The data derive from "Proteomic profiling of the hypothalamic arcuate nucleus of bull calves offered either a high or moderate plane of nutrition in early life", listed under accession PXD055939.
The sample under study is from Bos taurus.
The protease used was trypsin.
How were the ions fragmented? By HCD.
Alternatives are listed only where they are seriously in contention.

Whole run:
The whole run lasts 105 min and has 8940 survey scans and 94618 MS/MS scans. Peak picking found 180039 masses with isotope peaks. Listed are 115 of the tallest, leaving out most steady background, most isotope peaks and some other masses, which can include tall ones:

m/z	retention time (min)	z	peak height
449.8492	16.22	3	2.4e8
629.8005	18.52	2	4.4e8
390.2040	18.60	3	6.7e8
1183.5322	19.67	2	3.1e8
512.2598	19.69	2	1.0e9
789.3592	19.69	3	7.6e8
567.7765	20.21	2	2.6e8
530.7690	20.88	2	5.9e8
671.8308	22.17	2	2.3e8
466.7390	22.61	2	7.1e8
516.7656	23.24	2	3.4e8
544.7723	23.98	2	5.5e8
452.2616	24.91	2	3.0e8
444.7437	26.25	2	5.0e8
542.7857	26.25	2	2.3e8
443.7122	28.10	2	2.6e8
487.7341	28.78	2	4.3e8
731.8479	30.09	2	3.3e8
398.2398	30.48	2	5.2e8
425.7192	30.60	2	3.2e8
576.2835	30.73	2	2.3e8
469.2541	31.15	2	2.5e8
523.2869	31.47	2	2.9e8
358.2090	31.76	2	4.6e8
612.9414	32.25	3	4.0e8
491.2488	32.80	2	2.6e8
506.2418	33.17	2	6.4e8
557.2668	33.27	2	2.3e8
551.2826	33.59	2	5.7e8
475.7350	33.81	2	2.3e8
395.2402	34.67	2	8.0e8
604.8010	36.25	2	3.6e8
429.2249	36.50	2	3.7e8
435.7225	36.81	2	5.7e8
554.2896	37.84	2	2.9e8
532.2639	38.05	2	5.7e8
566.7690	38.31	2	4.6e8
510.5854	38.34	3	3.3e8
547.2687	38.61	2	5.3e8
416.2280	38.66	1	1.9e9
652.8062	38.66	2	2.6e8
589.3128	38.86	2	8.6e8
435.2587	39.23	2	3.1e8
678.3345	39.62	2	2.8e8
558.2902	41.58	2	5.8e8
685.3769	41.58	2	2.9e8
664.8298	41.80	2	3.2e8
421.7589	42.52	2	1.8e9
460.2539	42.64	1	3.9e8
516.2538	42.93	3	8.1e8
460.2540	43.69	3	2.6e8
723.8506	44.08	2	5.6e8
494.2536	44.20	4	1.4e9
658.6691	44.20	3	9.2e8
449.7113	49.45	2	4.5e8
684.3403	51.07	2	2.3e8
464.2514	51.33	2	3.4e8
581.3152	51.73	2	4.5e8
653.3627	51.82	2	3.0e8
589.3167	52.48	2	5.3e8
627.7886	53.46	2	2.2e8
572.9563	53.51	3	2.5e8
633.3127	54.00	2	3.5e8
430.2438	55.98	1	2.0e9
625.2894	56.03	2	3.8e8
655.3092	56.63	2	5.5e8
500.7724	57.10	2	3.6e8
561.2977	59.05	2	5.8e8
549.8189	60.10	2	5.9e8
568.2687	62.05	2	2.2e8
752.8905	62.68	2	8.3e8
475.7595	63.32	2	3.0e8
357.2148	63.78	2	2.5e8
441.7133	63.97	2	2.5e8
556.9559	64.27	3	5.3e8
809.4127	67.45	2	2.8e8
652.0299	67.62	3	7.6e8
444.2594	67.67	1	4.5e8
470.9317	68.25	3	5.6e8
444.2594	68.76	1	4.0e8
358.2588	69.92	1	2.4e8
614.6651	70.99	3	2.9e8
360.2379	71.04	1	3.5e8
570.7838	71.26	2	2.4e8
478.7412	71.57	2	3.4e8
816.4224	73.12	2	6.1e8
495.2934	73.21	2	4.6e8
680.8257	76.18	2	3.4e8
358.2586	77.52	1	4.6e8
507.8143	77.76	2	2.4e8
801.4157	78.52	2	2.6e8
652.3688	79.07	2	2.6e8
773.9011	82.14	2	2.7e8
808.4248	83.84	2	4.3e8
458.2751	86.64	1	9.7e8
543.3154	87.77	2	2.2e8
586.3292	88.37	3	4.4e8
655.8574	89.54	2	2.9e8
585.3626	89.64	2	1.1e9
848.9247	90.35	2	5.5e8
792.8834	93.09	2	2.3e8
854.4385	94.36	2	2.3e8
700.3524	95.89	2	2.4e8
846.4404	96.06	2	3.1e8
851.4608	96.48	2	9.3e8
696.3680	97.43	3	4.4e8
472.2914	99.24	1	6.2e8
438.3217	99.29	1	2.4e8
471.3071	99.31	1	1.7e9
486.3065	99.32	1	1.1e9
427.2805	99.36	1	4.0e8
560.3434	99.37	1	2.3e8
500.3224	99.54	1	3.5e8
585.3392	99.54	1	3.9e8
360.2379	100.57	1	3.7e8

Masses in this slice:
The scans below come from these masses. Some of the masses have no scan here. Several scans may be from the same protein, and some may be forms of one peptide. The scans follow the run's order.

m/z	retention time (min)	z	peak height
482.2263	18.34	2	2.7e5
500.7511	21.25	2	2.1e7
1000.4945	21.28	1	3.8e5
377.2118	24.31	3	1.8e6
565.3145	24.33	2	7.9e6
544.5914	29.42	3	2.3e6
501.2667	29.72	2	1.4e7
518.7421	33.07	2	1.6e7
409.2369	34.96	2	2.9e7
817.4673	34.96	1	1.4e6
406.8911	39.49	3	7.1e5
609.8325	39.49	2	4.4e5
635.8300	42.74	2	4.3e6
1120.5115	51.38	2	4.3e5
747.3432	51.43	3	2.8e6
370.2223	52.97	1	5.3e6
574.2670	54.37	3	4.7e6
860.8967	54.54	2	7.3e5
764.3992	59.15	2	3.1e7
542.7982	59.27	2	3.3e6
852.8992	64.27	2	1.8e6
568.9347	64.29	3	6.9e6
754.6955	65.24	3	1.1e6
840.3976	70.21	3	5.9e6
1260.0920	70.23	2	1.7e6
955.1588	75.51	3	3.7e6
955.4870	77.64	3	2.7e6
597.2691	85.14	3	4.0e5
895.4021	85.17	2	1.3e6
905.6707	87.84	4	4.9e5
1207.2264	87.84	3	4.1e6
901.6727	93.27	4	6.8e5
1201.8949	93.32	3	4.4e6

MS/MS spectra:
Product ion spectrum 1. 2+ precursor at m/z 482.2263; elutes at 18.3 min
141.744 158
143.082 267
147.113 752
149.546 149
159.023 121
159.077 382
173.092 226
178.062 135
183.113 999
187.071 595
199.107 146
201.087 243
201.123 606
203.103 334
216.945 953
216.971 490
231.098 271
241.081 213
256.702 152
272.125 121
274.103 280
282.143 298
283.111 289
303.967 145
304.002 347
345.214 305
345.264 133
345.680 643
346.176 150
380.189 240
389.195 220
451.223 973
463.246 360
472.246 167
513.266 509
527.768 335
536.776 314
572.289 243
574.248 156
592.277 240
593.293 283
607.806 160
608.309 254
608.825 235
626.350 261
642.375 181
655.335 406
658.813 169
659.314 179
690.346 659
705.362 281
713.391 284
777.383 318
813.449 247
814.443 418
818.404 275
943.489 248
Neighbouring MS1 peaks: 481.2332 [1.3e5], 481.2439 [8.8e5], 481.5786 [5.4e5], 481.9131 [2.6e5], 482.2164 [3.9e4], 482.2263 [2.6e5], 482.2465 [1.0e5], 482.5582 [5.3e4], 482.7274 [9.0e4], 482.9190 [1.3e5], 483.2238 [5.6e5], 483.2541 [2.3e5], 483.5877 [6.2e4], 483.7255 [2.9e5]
Peak labels:
147.113  y1
690.346  y6
345.680  y6^2
187.071  b2
159.077  a2
777.383  y7
593.293  y5
274.103  b3
626.350  y6-CH4SO
380.189  y7-H2O^2
389.195  y7^2
Candidates, best first: {"DASPVM(ox)AEK": "fairly confident, 95%"}

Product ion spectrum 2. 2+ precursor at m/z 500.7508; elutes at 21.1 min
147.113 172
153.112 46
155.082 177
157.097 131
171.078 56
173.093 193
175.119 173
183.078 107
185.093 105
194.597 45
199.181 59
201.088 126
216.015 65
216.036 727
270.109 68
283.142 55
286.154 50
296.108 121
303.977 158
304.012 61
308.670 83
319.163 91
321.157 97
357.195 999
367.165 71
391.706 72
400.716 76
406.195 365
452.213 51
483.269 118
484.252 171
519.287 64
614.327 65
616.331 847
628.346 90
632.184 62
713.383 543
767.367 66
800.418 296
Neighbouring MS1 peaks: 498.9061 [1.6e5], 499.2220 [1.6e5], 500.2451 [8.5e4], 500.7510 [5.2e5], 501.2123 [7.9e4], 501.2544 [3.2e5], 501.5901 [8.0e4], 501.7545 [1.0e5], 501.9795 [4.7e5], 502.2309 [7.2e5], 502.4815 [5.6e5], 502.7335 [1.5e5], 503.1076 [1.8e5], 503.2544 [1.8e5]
Peak labels:
357.195  y7^2
616.331  y6
713.383  y7
406.195  y4
800.418  y8
173.093  a2
147.113  y1
157.097  int SP-CO
201.088  b2
183.078  b2-H2O
185.093  int SP
319.163  y3
308.670  y6^2
400.716  y8^2
391.706  y8-H2O^2
367.165  b4-H2O
270.109  b3-H2O
519.287  y5
Candidates, best first: {"EASPPISGDK": "confident, 99%"}

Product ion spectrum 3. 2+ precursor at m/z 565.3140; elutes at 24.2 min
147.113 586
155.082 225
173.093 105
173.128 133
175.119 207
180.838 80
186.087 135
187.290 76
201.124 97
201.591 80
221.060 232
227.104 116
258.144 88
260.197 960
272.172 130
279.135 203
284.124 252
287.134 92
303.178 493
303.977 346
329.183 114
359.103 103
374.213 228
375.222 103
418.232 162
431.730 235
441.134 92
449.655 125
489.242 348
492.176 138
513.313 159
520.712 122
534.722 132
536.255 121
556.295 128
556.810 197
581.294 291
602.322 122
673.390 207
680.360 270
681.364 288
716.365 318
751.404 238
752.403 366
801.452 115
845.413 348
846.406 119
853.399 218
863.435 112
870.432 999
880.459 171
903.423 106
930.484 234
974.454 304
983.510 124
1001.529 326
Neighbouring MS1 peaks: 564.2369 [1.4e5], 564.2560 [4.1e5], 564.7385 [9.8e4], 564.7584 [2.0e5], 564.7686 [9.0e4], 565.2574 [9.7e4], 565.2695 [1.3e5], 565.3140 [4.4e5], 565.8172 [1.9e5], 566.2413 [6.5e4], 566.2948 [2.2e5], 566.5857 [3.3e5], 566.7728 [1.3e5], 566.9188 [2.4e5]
Peak labels:
870.432  b8
260.197  y2
147.113  y1
1001.529  y9
930.484  y8
853.399  b8-NH3
673.390  y6
556.810  parent-NH3^2
983.510  b9
801.452  y7
329.183  b3
375.222  y3
Candidates, best first: {"KAEQGQLDIK": "confident, 99%"}
Probable second peptide in the scan: GPEENLDQAR, charge 2, m/z 564.77; its peaks: b2 155.082, y1 175.119, b3 284.124, y3 374.213, y4 489.242, y5 602.322, y6 716.365, y7 845.413, y8 974.454

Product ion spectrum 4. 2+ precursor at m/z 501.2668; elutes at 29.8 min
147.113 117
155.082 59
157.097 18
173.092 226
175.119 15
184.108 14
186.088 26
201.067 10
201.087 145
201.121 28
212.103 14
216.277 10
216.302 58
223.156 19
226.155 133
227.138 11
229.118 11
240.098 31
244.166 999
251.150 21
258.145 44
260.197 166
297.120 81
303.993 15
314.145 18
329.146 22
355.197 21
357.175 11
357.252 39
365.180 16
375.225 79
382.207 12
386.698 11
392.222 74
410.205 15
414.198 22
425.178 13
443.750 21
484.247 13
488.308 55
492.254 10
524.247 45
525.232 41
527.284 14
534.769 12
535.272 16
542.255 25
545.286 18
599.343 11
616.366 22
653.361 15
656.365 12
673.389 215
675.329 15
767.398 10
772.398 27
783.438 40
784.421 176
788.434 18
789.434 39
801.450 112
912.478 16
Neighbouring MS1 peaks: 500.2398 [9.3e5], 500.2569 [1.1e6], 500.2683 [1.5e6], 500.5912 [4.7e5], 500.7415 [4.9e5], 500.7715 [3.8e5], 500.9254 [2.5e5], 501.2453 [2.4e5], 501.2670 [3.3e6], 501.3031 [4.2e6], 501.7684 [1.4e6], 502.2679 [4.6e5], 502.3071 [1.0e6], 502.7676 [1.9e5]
Against scan 3, this peptide measures about 128.09 Da lighter. The peaks in common include that scan's y1, y2, y3, y6 and y7. Moved by the same mass: scan 3's b3 to 201.087 (b2 here).
Peak labels:
173.092  a2
673.389  y6
784.421  y7-NH3
260.197  y2
201.087  b2
147.113  y1
801.450  y7
375.225  y3
392.222  y7-H2O^2
488.308  y4
783.438  y7-H2O
186.088  int QG
414.198  int GQLD
329.146  b3
616.366  y5
314.145  int QGQ
912.478  y8-H2O
656.365  y6-NH3
357.175  int QLD
599.343  y5-NH3
229.118  int LD
Candidates, best first: {"AEQGQLDIK": "confident, 99%"}

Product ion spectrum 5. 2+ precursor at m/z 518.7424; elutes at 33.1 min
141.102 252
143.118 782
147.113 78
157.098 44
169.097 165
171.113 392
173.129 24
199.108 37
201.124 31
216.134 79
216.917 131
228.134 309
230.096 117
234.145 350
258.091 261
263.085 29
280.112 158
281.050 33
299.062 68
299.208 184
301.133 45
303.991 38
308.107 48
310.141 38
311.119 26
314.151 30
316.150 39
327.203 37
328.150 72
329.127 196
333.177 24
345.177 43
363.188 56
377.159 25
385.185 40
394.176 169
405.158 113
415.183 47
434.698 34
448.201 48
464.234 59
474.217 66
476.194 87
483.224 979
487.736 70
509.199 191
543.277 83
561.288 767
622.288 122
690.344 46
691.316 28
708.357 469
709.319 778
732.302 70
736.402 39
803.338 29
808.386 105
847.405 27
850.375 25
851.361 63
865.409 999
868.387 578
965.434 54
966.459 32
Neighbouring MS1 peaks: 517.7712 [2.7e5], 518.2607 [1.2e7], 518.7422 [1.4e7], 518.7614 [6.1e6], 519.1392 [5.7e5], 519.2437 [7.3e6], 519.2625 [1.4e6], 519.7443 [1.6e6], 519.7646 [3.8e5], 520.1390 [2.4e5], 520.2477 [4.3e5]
Peak labels:
483.224  y8^2
561.288  y5
868.387  y7
708.357  y6
234.145  y2
258.091  int PC(cam)
141.102  a2
329.127  b3
169.097  b2
280.112  int C(cam)F-CO
230.096  int PC(cam)-CO
405.158  int PC(cam)F
476.194  b4
543.277  y5-H2O
216.134  y2-H2O
147.113  y1
328.150  int PTE
732.302  int PC(cam)FPTE
474.217  y8-H2O^2
851.361  y7-NH3
464.234  y4
363.188  y3
965.434  y8
308.107  int C(cam)F
448.201  a4
415.183  int PTES
690.344  y6-H2O
301.133  a3
345.177  y3-H2O
310.141  int PTE-H2O
199.108  int PT
434.698  y7^2
803.338  b7
311.119  b3-H2O
850.375  y7-H2O
Candidates, best first: {"APC(cam)FPTESK": "confident, 99%"}
Probable second peptide in the scan: AVGVSIDC(cam)SK, charge 2, m/z 518.26; its peaks: b2 171.113, b3 228.134, b4 327.203, y3 394.176, y4 509.199, y5 622.288, y6 709.319, y7 808.386, y8 865.409

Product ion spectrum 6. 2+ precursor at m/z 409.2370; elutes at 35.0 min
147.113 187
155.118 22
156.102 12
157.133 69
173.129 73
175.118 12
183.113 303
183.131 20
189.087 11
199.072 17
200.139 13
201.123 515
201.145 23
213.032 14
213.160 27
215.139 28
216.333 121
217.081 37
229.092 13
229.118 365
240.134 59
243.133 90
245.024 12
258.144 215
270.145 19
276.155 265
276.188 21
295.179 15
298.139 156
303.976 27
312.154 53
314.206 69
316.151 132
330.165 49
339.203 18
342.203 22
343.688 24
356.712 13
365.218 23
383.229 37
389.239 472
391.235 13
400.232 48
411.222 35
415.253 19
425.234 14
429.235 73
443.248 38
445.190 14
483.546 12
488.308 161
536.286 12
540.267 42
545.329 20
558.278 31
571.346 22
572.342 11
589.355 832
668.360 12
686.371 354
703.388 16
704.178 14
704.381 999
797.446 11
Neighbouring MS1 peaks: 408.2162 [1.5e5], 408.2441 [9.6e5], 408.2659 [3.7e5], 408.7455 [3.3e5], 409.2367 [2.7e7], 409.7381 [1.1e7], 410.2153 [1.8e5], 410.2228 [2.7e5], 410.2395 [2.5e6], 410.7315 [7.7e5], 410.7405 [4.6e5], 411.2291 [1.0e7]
Peak labels:
704.381  y6
589.355  y5
201.123  a2
389.239  y3
229.118  b2
686.371  y6-H2O
276.155  y2
258.144  y2-H2O
147.113  y1
488.308  y4
298.139  int DTV-H2O
316.151  int DTV
243.133  int LE
429.235  b4
314.206  int TVL
312.154  b3-H2O
330.165  b3
400.232  parent-H2O^2
443.248  int TVLE
217.081  int DT
411.222  b4-H2O
215.139  int LE-CO
213.160  int VL
343.688  y6-H2O^2
342.203  int VLE
571.346  y5-H2O
199.072  int DT-H2O
295.179  y5^2
189.087  int DT-CO
Candidates, best first: {"LDTVLEK": "confident, 99%"}

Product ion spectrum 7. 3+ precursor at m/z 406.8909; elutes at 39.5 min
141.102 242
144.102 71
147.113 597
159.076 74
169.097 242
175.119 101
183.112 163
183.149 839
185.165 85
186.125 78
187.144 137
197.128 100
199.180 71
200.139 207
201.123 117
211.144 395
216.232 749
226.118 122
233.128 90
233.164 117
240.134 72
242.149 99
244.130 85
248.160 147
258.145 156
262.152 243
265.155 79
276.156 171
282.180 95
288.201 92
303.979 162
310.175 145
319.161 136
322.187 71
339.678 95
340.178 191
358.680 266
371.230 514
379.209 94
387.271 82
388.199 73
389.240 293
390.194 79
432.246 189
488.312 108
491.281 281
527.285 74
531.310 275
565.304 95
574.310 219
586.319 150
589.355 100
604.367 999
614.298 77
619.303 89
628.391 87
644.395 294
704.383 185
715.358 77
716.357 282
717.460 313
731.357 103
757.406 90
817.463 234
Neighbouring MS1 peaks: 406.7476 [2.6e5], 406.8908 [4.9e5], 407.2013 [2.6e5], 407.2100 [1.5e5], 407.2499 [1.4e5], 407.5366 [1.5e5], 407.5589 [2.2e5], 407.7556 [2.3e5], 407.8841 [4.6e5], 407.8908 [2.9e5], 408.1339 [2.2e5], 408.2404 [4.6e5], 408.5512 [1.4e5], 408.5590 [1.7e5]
Compared with scan 6, the neutral mass is about 401.19 Da heavier. Shared peaks include scan 6's y1, y2, y3, y4, y5 and y6. Moved by the same mass: scan 6's b3 to 731.357 (b7 here).
Peak labels:
147.113  y1
371.230  y3-H2O
389.240  y3
817.463  y7
574.310  y10^2
704.383  y6
276.156  y2
258.145  b5^2
488.312  y4
731.357  b7
589.355  y5
565.304  y10-H2O^2
159.076  b2
Candidates, best first: {"ASDKLDTVLEK": "confident, 99%"}

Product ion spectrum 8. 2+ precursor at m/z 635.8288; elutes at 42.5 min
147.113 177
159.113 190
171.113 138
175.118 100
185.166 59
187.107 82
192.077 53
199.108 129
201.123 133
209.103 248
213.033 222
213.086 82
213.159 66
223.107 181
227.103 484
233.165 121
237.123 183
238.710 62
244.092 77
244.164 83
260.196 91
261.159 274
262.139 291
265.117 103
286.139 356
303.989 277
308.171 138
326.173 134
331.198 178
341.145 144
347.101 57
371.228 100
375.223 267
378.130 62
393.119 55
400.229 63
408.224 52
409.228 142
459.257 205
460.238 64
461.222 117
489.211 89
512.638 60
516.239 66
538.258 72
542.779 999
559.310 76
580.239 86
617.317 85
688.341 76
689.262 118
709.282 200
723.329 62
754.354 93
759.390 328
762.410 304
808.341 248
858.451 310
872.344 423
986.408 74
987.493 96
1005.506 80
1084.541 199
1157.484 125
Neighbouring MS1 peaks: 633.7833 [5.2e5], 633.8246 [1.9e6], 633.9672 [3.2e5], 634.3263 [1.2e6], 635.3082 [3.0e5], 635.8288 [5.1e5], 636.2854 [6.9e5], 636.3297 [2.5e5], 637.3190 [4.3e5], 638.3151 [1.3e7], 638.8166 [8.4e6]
Peak labels:
542.779  y10^2
759.390  y7
858.451  y8
1084.541  y10
159.113  a2
331.198  y3
147.113  y1
326.173  int VPE
987.493  y9
187.107  b2
688.341  y6
559.310  y5
460.238  y4
Candidates, best first: {"SVPEVAEVEPSK": "confident, 99%"}

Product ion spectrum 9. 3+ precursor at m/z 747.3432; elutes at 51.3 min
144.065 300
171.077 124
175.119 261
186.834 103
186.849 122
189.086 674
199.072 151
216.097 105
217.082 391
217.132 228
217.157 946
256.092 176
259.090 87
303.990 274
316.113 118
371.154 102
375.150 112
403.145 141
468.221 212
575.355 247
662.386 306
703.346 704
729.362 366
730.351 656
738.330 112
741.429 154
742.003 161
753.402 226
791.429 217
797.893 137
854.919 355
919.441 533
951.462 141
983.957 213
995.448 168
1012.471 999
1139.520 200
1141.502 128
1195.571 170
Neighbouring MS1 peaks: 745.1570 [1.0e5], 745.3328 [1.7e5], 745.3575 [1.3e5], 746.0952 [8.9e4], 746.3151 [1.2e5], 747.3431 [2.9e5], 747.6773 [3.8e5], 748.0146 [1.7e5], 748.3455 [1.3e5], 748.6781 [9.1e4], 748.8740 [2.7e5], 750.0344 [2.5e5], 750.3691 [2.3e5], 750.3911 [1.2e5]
Peak labels:
1012.471  y18^2
189.086  a2
919.441  y16^2
217.082  b2
854.919  y15^2
662.386  y6
575.355  y5
791.429  y7
983.957  y17^2
256.092  b3-H2O
199.072  b2-H2O
951.462  y8
403.145  b4
797.893  y14^2
316.113  int GEE
375.150  a4
259.090  int EE
Candidates, best first: {"DTGEENARVETSC(cam)ESPFLAK": "confident, 99%"}

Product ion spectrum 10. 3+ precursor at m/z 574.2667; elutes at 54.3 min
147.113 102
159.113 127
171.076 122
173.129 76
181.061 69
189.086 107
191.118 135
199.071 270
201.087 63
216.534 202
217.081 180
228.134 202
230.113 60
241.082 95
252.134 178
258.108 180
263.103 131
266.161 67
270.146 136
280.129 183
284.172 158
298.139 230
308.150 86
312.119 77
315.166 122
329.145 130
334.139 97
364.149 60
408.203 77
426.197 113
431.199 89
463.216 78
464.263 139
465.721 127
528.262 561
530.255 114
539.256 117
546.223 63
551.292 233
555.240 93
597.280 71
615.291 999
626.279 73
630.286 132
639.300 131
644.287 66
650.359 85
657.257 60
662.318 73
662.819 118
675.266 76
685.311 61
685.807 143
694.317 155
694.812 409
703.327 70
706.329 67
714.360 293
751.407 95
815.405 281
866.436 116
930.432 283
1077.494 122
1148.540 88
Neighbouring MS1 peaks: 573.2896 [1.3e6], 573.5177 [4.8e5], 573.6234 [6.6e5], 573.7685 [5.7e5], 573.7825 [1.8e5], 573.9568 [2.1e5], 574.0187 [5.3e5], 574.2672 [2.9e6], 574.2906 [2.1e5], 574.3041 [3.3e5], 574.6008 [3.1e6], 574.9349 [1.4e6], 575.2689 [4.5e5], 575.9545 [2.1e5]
Peak labels:
615.291  y5
528.262  y4
694.812  y12-NH3^2
714.360  y6
930.432  y8
815.405  y7
199.071  b2-H2O
551.292  y5-CH4SO
298.139  b3-H2O
228.134  int VQ
217.081  b2
258.108  int QE
284.172  y2
694.317  y12-H2O^2
464.263  y4-CH4SO
630.286  y11-H2O^2
639.300  y11^2
263.103  int FD
329.145  int QEA
465.721  y8^2
1077.494  y9
315.166  int SVQ
539.256  y9^2
866.436  y8-CH4SO
530.255  y9-H2O^2
426.197  b4-H2O
189.086  a2
147.113  y1
334.139  int AFD
751.407  y7-CH4SO
555.240  b5-H2O
431.199  int VSPM(ox)
1148.540  y10
308.150  y5^2
650.359  y6-CH4SO
463.216  int FDTV
408.203  y7^2
626.279  b6-H2O
597.280  y5-H2O
703.327  y12^2
266.161  y2-H2O
644.287  b6
201.087  int EA
230.113  int QE-CO
364.149  int FDT
Candidates, best first: {"ESVQEAFDTVSPM(ox)HK": "confident, 99%"}

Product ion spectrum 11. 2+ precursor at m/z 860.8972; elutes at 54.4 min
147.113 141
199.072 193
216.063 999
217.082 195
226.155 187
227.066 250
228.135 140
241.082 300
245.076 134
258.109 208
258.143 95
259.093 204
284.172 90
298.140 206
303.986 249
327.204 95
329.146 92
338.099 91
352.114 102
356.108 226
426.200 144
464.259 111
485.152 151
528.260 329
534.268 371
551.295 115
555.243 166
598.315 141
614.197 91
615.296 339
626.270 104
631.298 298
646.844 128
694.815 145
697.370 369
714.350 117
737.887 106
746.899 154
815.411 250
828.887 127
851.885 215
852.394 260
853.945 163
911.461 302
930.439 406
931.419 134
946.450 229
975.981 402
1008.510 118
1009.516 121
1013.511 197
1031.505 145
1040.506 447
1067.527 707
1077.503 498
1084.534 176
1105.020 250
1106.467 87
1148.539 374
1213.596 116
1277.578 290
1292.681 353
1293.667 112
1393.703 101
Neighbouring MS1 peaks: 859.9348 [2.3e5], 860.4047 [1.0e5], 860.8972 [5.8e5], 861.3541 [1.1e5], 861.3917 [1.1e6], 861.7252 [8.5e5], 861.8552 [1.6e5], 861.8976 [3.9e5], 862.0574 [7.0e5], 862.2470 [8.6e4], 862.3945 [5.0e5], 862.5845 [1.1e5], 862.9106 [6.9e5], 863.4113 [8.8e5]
Same neutral mass as scan 10, at another charge and at about the same time. The peaks in common include that scan's y1, y2, y4, y5, y7, y8, y9 and y10.
Peak labels:
1077.503  y9
930.439  y8
1148.539  y10
615.296  y5
528.260  y4
1277.578  y11
852.394  parent-H2O^2 M+1
815.411  y7
851.885  parent-H2O^2
298.140  b3-H2O
1013.511  y9-CH4SO
217.082  b2
199.072  b2-H2O
555.243  b5-H2O
694.815  y12-NH3^2
426.200  b4-H2O
147.113  y1
551.295  y5-CH4SO
464.259  y4-CH4SO
626.270  b6-H2O
329.146  int QEA
284.172  y2
Candidates, best first: {"ESVQEAFDTVSPM(ox)HK": "confident, 99%"}

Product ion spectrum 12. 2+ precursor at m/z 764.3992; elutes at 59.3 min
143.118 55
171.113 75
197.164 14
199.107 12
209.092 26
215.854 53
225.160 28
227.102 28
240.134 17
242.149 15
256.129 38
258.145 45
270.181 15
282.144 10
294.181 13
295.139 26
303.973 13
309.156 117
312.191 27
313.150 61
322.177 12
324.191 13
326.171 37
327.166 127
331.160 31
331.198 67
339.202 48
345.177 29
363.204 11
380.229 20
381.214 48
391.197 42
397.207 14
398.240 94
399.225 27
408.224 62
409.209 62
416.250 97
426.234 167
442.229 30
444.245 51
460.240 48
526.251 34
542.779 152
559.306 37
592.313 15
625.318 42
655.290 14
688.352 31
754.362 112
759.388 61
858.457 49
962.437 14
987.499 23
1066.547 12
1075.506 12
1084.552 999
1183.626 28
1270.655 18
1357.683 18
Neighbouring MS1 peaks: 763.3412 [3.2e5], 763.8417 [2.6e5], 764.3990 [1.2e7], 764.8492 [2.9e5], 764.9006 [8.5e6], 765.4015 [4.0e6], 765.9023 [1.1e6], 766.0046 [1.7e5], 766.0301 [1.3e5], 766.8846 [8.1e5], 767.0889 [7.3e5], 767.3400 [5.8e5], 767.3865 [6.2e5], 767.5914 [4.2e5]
Relative to scan 8, the neutral mass is about 257.14 Da heavier. Shared peaks include scan 8's y4, y5, y6, y7, y8, y9, y10 and y10^2. Shifted by that mass: scan 8's b2 to 444.245 (b5 here).
Peak labels:
1084.552  y10
426.234  b5-H2O
542.779  y10^2
327.166  b4-H2O
416.250  a5
171.113  b2
331.198  y3
759.388  y7
143.118  a2
444.245  b5
858.457  y8
460.240  y4
258.145  b3
625.318  int PEVAEV
559.306  y5
326.171  int VPE
526.251  int PEVAE
688.352  y6
442.229  y4-H2O
345.177  b4
227.102  int PE
1183.626  y11
399.225  int VAEV
209.092  int PE-H2O
987.499  y9
1270.655  y12
1357.683  y13
240.134  b3-H2O
592.313  y11^2
397.207  int PEVA
1066.547  y10-H2O
199.107  int PE-CO
Candidates, best first: {"GLSSVPEVAEVEPSK": "confident, 99%"}

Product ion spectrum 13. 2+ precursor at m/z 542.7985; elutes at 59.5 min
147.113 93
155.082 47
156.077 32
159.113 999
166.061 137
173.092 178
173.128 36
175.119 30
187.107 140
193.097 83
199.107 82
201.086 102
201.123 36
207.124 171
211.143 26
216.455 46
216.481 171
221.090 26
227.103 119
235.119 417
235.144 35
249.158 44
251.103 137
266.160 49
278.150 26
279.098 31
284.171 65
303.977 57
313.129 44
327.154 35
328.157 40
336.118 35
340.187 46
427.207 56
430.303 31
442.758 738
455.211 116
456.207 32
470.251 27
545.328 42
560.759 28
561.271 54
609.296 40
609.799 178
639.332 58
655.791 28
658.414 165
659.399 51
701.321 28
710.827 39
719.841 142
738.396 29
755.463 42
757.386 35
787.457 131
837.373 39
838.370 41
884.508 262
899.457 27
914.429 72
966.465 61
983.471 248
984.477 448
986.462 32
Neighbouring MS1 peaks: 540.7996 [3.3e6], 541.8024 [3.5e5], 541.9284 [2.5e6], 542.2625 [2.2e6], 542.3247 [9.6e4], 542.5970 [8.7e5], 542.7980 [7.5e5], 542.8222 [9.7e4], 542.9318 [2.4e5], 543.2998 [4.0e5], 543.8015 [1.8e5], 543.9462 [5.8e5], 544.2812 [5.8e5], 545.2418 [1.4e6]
Peak labels:
442.758  y8^2
884.508  y8
173.092  a2
658.414  y6
787.457  y7
455.211  int PELD
201.086  b2
147.113  y1
639.332  int PELDLA
340.187  int PEL
545.328  y5
430.303  y4
Candidates, best first: {"AEPELDLAVK": "confident, 99%"}

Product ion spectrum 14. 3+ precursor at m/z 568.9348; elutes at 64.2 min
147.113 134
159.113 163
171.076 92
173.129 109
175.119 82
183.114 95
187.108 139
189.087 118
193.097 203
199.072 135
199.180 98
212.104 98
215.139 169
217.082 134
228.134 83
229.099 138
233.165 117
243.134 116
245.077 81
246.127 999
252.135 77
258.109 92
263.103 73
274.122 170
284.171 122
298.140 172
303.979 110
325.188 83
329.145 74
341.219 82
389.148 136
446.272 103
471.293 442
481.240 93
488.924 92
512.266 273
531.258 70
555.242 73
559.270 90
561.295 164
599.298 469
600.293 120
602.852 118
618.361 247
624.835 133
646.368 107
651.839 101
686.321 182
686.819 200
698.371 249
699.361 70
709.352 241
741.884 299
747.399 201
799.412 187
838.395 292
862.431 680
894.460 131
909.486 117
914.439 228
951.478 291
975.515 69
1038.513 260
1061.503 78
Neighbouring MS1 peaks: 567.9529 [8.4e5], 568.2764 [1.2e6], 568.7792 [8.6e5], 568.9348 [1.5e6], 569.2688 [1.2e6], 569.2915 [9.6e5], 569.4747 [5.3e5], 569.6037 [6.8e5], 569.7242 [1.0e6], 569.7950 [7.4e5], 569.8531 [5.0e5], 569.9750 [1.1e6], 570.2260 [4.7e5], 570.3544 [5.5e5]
Against scan 10, the neutral mass is about 16.00 Da lighter. Recurring here: scan 10's b2, y1 and y2. Moved by the same mass: that scan's y4 to 512.266, y5 to 599.298, y6 to 698.371, y7 to 799.412, y8 to 914.439.
Peak labels:
599.298  y5
512.266  y4
698.371  y6
914.439  y8
686.819  y12-NH3^2
799.412  y7
686.321  y12-H2O^2
298.140  b3-H2O
199.072  b2-H2O
217.082  b2
147.113  y1
284.171  y2
189.087  a2
1061.503  y9
329.145  int QEA
555.242  b5-H2O
531.258  y9^2
Candidates, best first: {"ESVQEAFDTVSPMHK": "confident, 99%"}

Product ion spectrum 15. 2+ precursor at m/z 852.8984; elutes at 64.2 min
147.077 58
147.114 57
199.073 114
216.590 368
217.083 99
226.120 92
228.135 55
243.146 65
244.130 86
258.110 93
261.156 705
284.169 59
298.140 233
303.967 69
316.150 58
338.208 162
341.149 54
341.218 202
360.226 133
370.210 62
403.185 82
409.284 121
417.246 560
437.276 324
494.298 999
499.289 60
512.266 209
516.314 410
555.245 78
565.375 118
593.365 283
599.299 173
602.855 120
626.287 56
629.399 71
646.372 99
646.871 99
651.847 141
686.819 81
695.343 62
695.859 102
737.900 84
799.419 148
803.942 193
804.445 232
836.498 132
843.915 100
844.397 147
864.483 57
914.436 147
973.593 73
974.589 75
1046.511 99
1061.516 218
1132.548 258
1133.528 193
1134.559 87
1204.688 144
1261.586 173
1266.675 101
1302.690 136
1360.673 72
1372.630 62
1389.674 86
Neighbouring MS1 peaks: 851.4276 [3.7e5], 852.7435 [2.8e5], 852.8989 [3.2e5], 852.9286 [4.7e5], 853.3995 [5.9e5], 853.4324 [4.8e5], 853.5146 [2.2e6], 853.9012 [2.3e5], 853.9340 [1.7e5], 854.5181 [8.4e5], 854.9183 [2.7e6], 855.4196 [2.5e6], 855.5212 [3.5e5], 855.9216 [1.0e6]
The same neutral mass as scan 14, in a different charge state and at about the same time. Shared peaks include scan 14's b2, y1, y2, y4, y5, y7, y8 and y9.
Peak labels:
1132.548  y10
298.140  b3-H2O
1061.516  y9
512.266  y4
599.299  y5
1261.586  y11
799.419  y7
914.436  y8
844.397  parent-NH3^2
199.073  b2-H2O
217.083  b2
1389.674  y12
403.185  int DTVS
686.819  y12-NH3^2
555.245  b5-H2O
1372.630  y12-NH3
284.169  y2
316.150  b3
147.114  y1
626.287  b6-H2O
Candidates, best first: {"ESVQEAFDTVSPMHK": "confident, 99%"}

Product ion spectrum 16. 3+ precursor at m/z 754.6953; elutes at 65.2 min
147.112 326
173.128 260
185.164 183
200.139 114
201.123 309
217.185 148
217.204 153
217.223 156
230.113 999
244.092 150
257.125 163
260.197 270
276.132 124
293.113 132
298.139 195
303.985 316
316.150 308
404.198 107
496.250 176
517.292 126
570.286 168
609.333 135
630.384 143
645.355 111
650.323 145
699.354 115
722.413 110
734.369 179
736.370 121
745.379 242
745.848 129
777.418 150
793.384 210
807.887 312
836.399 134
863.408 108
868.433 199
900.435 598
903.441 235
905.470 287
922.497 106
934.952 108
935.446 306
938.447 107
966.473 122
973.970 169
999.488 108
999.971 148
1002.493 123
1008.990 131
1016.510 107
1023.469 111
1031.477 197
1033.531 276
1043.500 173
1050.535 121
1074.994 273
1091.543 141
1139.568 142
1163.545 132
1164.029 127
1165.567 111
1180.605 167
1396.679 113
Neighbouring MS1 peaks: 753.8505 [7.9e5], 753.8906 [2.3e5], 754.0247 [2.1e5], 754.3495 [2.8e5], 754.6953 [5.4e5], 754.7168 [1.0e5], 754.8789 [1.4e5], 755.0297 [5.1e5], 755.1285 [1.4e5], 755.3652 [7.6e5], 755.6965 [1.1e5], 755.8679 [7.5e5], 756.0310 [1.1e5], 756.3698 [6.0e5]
Peak labels:
900.435  y18^2
147.112  y1
807.887  y16^2
201.123  b2
316.150  b3
1074.994  y21^2
260.197  y2
173.128  a2
903.441  y9
868.433  y18-CH4SO^2
1031.477  y20^2
298.139  b3-H2O
734.369  y15^2
973.970  y19^2
570.286  y11^2
244.092  int DAG
1139.568  y11
863.408  y17-NH3^2
Candidates, best first: {"ISDFGQM(ox)ASGLHVDAGEAAELK": "confident, 99%"}
Probable second peptide in the scan: EAEFQQM(ox)LEQLK, charge 2, m/z 755.36; its peaks: y5 630.384, y6 777.418, y7 905.470, y8 1033.531, y9 1180.605

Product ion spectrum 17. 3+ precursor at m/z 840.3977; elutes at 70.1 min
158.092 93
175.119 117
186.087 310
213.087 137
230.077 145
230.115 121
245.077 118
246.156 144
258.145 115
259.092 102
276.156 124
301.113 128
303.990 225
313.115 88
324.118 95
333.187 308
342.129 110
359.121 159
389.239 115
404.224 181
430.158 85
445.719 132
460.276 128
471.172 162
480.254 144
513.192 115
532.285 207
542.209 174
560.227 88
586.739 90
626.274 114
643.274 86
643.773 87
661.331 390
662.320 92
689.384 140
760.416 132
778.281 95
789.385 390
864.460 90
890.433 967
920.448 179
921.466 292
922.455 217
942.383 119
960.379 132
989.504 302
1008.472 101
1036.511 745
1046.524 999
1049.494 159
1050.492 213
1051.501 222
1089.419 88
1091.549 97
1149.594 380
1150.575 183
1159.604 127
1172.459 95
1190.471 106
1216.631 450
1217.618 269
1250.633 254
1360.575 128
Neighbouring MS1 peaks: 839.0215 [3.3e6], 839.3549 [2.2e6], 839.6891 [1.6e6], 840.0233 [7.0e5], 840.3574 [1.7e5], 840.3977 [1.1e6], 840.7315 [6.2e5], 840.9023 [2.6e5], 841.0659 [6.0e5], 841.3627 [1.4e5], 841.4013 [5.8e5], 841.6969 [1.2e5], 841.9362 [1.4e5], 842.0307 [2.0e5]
Peak labels:
1046.524  y10
890.433  y8
1216.631  y12
661.331  y6
789.385  y7
333.187  y3
989.504  y9
532.285  y5
404.224  y4
542.209  b5-H2O
471.172  b4-H2O
246.156  y2
213.087  b2-H2O
960.379  b9
445.719  y8^2
1360.575  b13
1159.604  y11
230.115  int TQ
942.383  b9-H2O
245.077  int DE
175.119  y1
258.145  int GVT
342.129  b3-H2O
1190.471  b11
259.092  int EE
1172.459  b11-H2O
158.092  y1-NH3
560.227  b5
1089.419  b10
Candidates, best first: {"ETEEAGDEVETLGLGVTQEQASAR": "confident, 99%"}

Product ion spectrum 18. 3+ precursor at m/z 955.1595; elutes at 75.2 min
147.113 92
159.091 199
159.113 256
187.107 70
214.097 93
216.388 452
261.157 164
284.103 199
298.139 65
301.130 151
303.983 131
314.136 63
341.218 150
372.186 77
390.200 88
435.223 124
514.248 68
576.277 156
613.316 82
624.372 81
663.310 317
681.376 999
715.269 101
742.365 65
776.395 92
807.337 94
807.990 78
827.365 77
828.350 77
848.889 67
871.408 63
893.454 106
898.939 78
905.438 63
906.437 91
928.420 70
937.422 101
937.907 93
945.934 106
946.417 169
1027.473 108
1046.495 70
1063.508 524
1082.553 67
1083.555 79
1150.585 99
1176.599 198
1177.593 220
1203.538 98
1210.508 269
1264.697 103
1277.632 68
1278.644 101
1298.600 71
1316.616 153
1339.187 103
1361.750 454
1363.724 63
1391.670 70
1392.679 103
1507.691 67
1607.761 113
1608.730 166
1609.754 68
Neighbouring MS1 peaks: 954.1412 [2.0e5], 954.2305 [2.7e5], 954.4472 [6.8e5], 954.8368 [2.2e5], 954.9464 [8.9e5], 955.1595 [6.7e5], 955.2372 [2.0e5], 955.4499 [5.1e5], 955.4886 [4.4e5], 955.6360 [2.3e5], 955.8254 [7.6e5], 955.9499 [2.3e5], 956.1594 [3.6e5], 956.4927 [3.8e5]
Peak labels:
681.376  y12^2
1361.750  y12
159.113  a2
1339.187  y25^2
1264.697  y11
147.113  y1
613.316  int PSETVV
187.107  b2
514.248  int PSETV
1082.553  y20^2
314.136  int PSE
Candidates, best first: {"SVPSETVVEESSTGLPPVTDENHIIVK": "tentative, 60%", "something else": "tentative, 40%"}
Probable second peptide in the scan: WNTDNTLGTEISWENK, charge 2, m/z 954.44; its peaks: y2 261.157, b2 301.130, y3 390.200, y4 576.277, y5 663.310, y6 776.395, y7 905.438, y9 1063.508, y11 1277.632, y14 1607.761

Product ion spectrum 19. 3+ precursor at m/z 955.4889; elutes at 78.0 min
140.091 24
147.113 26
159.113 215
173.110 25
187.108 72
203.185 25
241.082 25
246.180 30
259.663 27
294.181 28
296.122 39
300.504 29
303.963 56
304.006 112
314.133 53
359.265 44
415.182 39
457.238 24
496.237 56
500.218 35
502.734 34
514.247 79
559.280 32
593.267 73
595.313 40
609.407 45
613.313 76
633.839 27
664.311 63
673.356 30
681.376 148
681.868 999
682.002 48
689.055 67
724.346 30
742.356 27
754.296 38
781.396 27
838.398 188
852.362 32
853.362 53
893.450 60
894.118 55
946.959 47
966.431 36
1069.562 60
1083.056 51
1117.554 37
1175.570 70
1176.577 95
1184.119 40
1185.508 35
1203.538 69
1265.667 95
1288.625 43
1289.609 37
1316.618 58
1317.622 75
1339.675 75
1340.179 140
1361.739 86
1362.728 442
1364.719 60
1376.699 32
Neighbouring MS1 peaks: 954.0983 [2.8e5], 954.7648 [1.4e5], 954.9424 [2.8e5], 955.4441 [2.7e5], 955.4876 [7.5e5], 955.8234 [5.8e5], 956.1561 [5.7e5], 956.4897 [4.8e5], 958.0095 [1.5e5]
Peak labels:
681.868  y12^2
1362.728  y12
159.113  a2
1340.179  y25^2 M+1
1265.667  y11
1339.675  y25^2
187.108  b2
1069.562  y9
893.450  y25^3
314.133  int PSE
1083.056  y20^2
609.407  y5
359.265  y3
296.122  int PSE-H2O
415.182  int PSET
673.356  y12-NH3^2
246.180  y2
294.181  int PPV
147.113  y1
Candidates, best first: {"SVPSETVVEESSTGLPPVTDEN(deam)HIIVK": "fairly confident, 85%", "something else": "doubtful, 15%"}

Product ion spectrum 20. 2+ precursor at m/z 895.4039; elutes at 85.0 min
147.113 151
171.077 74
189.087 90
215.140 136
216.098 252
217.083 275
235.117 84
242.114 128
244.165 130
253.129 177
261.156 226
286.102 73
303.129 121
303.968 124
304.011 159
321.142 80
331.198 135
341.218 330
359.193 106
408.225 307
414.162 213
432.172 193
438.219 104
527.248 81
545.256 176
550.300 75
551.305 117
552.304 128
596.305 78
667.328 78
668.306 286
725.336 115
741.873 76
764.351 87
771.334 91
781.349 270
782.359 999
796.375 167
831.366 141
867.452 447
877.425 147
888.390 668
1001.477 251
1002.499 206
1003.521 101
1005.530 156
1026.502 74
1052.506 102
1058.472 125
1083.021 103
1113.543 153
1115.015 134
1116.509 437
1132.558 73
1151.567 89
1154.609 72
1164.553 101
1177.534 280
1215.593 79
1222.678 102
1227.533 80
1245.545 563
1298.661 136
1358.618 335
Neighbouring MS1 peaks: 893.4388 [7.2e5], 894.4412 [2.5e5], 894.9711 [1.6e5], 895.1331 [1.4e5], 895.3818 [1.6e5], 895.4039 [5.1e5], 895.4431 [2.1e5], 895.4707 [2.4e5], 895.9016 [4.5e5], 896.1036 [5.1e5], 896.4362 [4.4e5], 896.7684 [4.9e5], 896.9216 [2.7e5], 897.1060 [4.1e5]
Peak labels: no ion series assigned
Candidates, best first: no peptide assigned

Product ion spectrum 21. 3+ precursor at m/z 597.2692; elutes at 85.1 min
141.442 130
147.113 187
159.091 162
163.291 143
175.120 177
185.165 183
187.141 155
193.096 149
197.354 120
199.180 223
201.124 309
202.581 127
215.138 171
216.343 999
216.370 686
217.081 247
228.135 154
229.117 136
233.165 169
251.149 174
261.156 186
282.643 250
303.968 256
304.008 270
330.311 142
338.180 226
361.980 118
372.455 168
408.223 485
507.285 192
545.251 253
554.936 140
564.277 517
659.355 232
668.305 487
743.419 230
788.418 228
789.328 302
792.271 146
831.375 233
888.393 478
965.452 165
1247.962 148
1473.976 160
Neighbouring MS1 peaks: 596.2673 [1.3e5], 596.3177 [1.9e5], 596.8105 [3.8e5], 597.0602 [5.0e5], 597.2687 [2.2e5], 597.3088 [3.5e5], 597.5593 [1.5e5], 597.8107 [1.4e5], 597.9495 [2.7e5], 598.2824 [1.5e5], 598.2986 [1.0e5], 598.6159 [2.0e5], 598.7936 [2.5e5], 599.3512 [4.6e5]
Peak labels: no ion series assigned
Candidates, best first: no peptide assigned

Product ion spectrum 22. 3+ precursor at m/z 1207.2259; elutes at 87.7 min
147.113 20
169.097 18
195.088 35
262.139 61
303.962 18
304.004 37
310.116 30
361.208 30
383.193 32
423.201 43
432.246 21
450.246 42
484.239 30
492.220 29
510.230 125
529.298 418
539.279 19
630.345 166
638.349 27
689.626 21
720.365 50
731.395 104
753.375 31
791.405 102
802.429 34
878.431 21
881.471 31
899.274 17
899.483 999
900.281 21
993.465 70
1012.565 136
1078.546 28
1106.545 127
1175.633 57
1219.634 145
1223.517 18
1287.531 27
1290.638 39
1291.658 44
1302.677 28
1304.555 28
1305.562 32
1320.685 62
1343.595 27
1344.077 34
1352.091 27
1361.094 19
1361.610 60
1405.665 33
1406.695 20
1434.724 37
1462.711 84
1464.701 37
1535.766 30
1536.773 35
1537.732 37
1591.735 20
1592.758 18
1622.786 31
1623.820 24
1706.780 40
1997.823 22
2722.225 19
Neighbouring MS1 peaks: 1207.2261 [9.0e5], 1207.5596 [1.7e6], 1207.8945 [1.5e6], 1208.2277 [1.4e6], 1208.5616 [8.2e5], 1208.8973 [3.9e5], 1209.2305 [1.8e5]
Peak labels:
899.483  y9
529.298  y5
630.345  y6
1219.634  b12
1012.565  y10
1106.545  b11
510.230  b5
731.395  y7
791.405  b8
1462.711  y14
993.465  b10
1320.685  b13
262.139  y2
1175.633  y11
720.365  b7
423.201  b4
450.246  y9^2
1706.780  y16
1434.724  b14
1536.773  b15 M+1
195.088  b2
802.429  y8
1405.665  y13
383.193  int PAVD
1622.786  b16
881.471  y9-H2O
1535.766  b15
310.116  b3
361.208  y3
484.239  int PLASD
492.220  b5-H2O
1302.677  b13-H2O
1078.546  a11
1304.555  b25^2
1352.091  b26-H2O^2
432.246  y4
878.431  b9
147.113  y1
1591.735  y15
539.279  int PATTPA
1361.094  b26^2
169.097  int PA
Candidates, best first: {"GHDLSPLASDILTNTSGSM(ox)DEGDDYLPATTPAVDK": "confident, 99%"}

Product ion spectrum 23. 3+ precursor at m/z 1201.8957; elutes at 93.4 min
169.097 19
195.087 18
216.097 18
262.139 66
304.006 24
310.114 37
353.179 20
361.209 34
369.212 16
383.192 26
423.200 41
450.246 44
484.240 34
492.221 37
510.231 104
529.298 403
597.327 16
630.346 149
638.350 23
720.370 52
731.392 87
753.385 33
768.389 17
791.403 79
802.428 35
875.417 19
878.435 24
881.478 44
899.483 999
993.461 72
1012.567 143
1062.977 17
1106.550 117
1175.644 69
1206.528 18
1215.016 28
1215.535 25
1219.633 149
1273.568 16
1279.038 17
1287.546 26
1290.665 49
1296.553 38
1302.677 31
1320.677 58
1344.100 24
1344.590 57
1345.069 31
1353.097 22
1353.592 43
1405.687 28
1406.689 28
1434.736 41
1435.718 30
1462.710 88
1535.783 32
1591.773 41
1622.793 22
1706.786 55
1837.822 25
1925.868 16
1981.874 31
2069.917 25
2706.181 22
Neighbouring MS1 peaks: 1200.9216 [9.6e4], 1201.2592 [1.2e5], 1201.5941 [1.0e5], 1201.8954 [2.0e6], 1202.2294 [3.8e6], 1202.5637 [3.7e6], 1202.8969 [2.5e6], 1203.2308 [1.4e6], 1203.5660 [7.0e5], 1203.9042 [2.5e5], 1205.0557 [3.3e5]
Relative to scan 22, the neutral mass is about 15.99 Da lighter. The peaks in common include that scan's y8, y9, y9^2, y10, y11, y13, y14 and y16. Shifted by that mass, divided by the ion's charge: that scan's b25^2 to 1296.553, b26^2 to 1353.097.
Peak labels:
899.483  y9
529.298  y5
630.346  y6
1219.633  b12
1012.567  y10
1106.550  b11
510.231  b5
1462.710  y14
731.392  y7
791.403  b8
993.461  b10
1175.644  y11
262.139  y2
1320.677  b13
1344.590  b26-NH3^2
1706.786  y16
720.370  b7
1290.665  y12
450.246  y9^2
881.478  y9-H2O
1353.592  b26^2 M+1
1434.736  b14
423.200  b4
1296.553  b25^2
492.221  b5-H2O
310.114  b3
802.428  y8
361.209  y3
484.240  int PLASD
1535.783  b15
1302.677  b13-H2O
1981.874  y19
1406.689  y13 M+1
1405.687  y13
1215.016  b24^2
1287.546  b25-H2O^2
383.192  int PAVD
1837.822  y17
1344.100  b26-H2O^2
878.435  b9
1353.097  b26^2
1622.793  b16
169.097  int PA
875.417  b18-NH3^2
195.087  b2
1206.528  b24-NH3^2
216.097  int TN
768.389  b15^2
1062.977  b21-NH3^2
597.327  int PLASDI
369.212  int SPLA
Candidates, best first: {"GHDLSPLASDILTNTSGSMDEGDDYLPATTPAVDK": "confident, 99%"}

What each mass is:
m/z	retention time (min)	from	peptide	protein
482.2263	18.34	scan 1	DASPVM(ox)AEK	MAP2
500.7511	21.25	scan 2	EASPPISGDK	MAP2
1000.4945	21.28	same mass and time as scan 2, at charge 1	EASPPISGDK	MAP2
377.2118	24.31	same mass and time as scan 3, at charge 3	KAEQGQLDIK	MAP2
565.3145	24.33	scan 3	KAEQGQLDIK	MAP2
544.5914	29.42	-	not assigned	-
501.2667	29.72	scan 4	AEQGQLDIK	MAP2
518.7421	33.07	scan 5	APC(cam)FPTESK	MAP2
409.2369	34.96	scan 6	LDTVLEK	MAP2
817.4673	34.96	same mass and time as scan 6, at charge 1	LDTVLEK	MAP2
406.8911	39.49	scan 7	ASDKLDTVLEK	MAP2
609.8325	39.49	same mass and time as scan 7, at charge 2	ASDKLDTVLEK	MAP2
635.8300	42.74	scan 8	SVPEVAEVEPSK	MAP2
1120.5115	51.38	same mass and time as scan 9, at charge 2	DTGEENARVETSC(cam)ESPFLAK	MAP2
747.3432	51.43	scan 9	DTGEENARVETSC(cam)ESPFLAK	MAP2
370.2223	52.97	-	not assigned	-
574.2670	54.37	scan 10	ESVQEAFDTVSPM(ox)HK	MAP2
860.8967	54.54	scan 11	ESVQEAFDTVSPM(ox)HK	MAP2
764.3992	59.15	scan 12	GLSSVPEVAEVEPSK	MAP2
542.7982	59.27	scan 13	AEPELDLAVK	MAP2
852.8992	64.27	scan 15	ESVQEAFDTVSPMHK	MAP2
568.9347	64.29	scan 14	ESVQEAFDTVSPMHK	MAP2
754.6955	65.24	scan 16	ISDFGQM(ox)ASGLHVDAGEAAELK	MAP2
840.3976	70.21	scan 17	ETEEAGDEVETLGLGVTQEQASAR	MAP2
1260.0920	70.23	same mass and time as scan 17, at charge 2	ETEEAGDEVETLGLGVTQEQASAR	MAP2
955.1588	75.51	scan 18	SVPSETVVEESSTGLPPVTDENHIIVK (uncertain)	MAP2, if the peptide is right
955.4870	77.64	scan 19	SVPSETVVEESSTGLPPVTDEN(deam)HIIVK	MAP2
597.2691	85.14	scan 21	not assigned	-
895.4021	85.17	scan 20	not assigned	-
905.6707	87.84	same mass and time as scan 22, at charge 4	GHDLSPLASDILTNTSGSM(ox)DEGDDYLPATTPAVDK	MAP2
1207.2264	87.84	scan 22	GHDLSPLASDILTNTSGSM(ox)DEGDDYLPATTPAVDK	MAP2
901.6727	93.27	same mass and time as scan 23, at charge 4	GHDLSPLASDILTNTSGSMDEGDDYLPATTPAVDK	MAP2
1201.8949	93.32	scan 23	GHDLSPLASDILTNTSGSMDEGDDYLPATTPAVDK	MAP2

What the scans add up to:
- Scans 1, 2, 3, 4, 5, 6, 7, 8, 9, 10, 11, 12, 13, 14, 15, 16, 17, 19, 22 and 23: 16 peptides of Microtubule-associated protein (MAP2, F1MEW3). These scans cover residues 768-782, 888-931, 942-961, 1001-1027, 1102-1111, 1124-1134, 1147-1170, 1177-1185, 1189-1203 and 1205-1246 of its 2001 residues. Scan 18 may belong here too.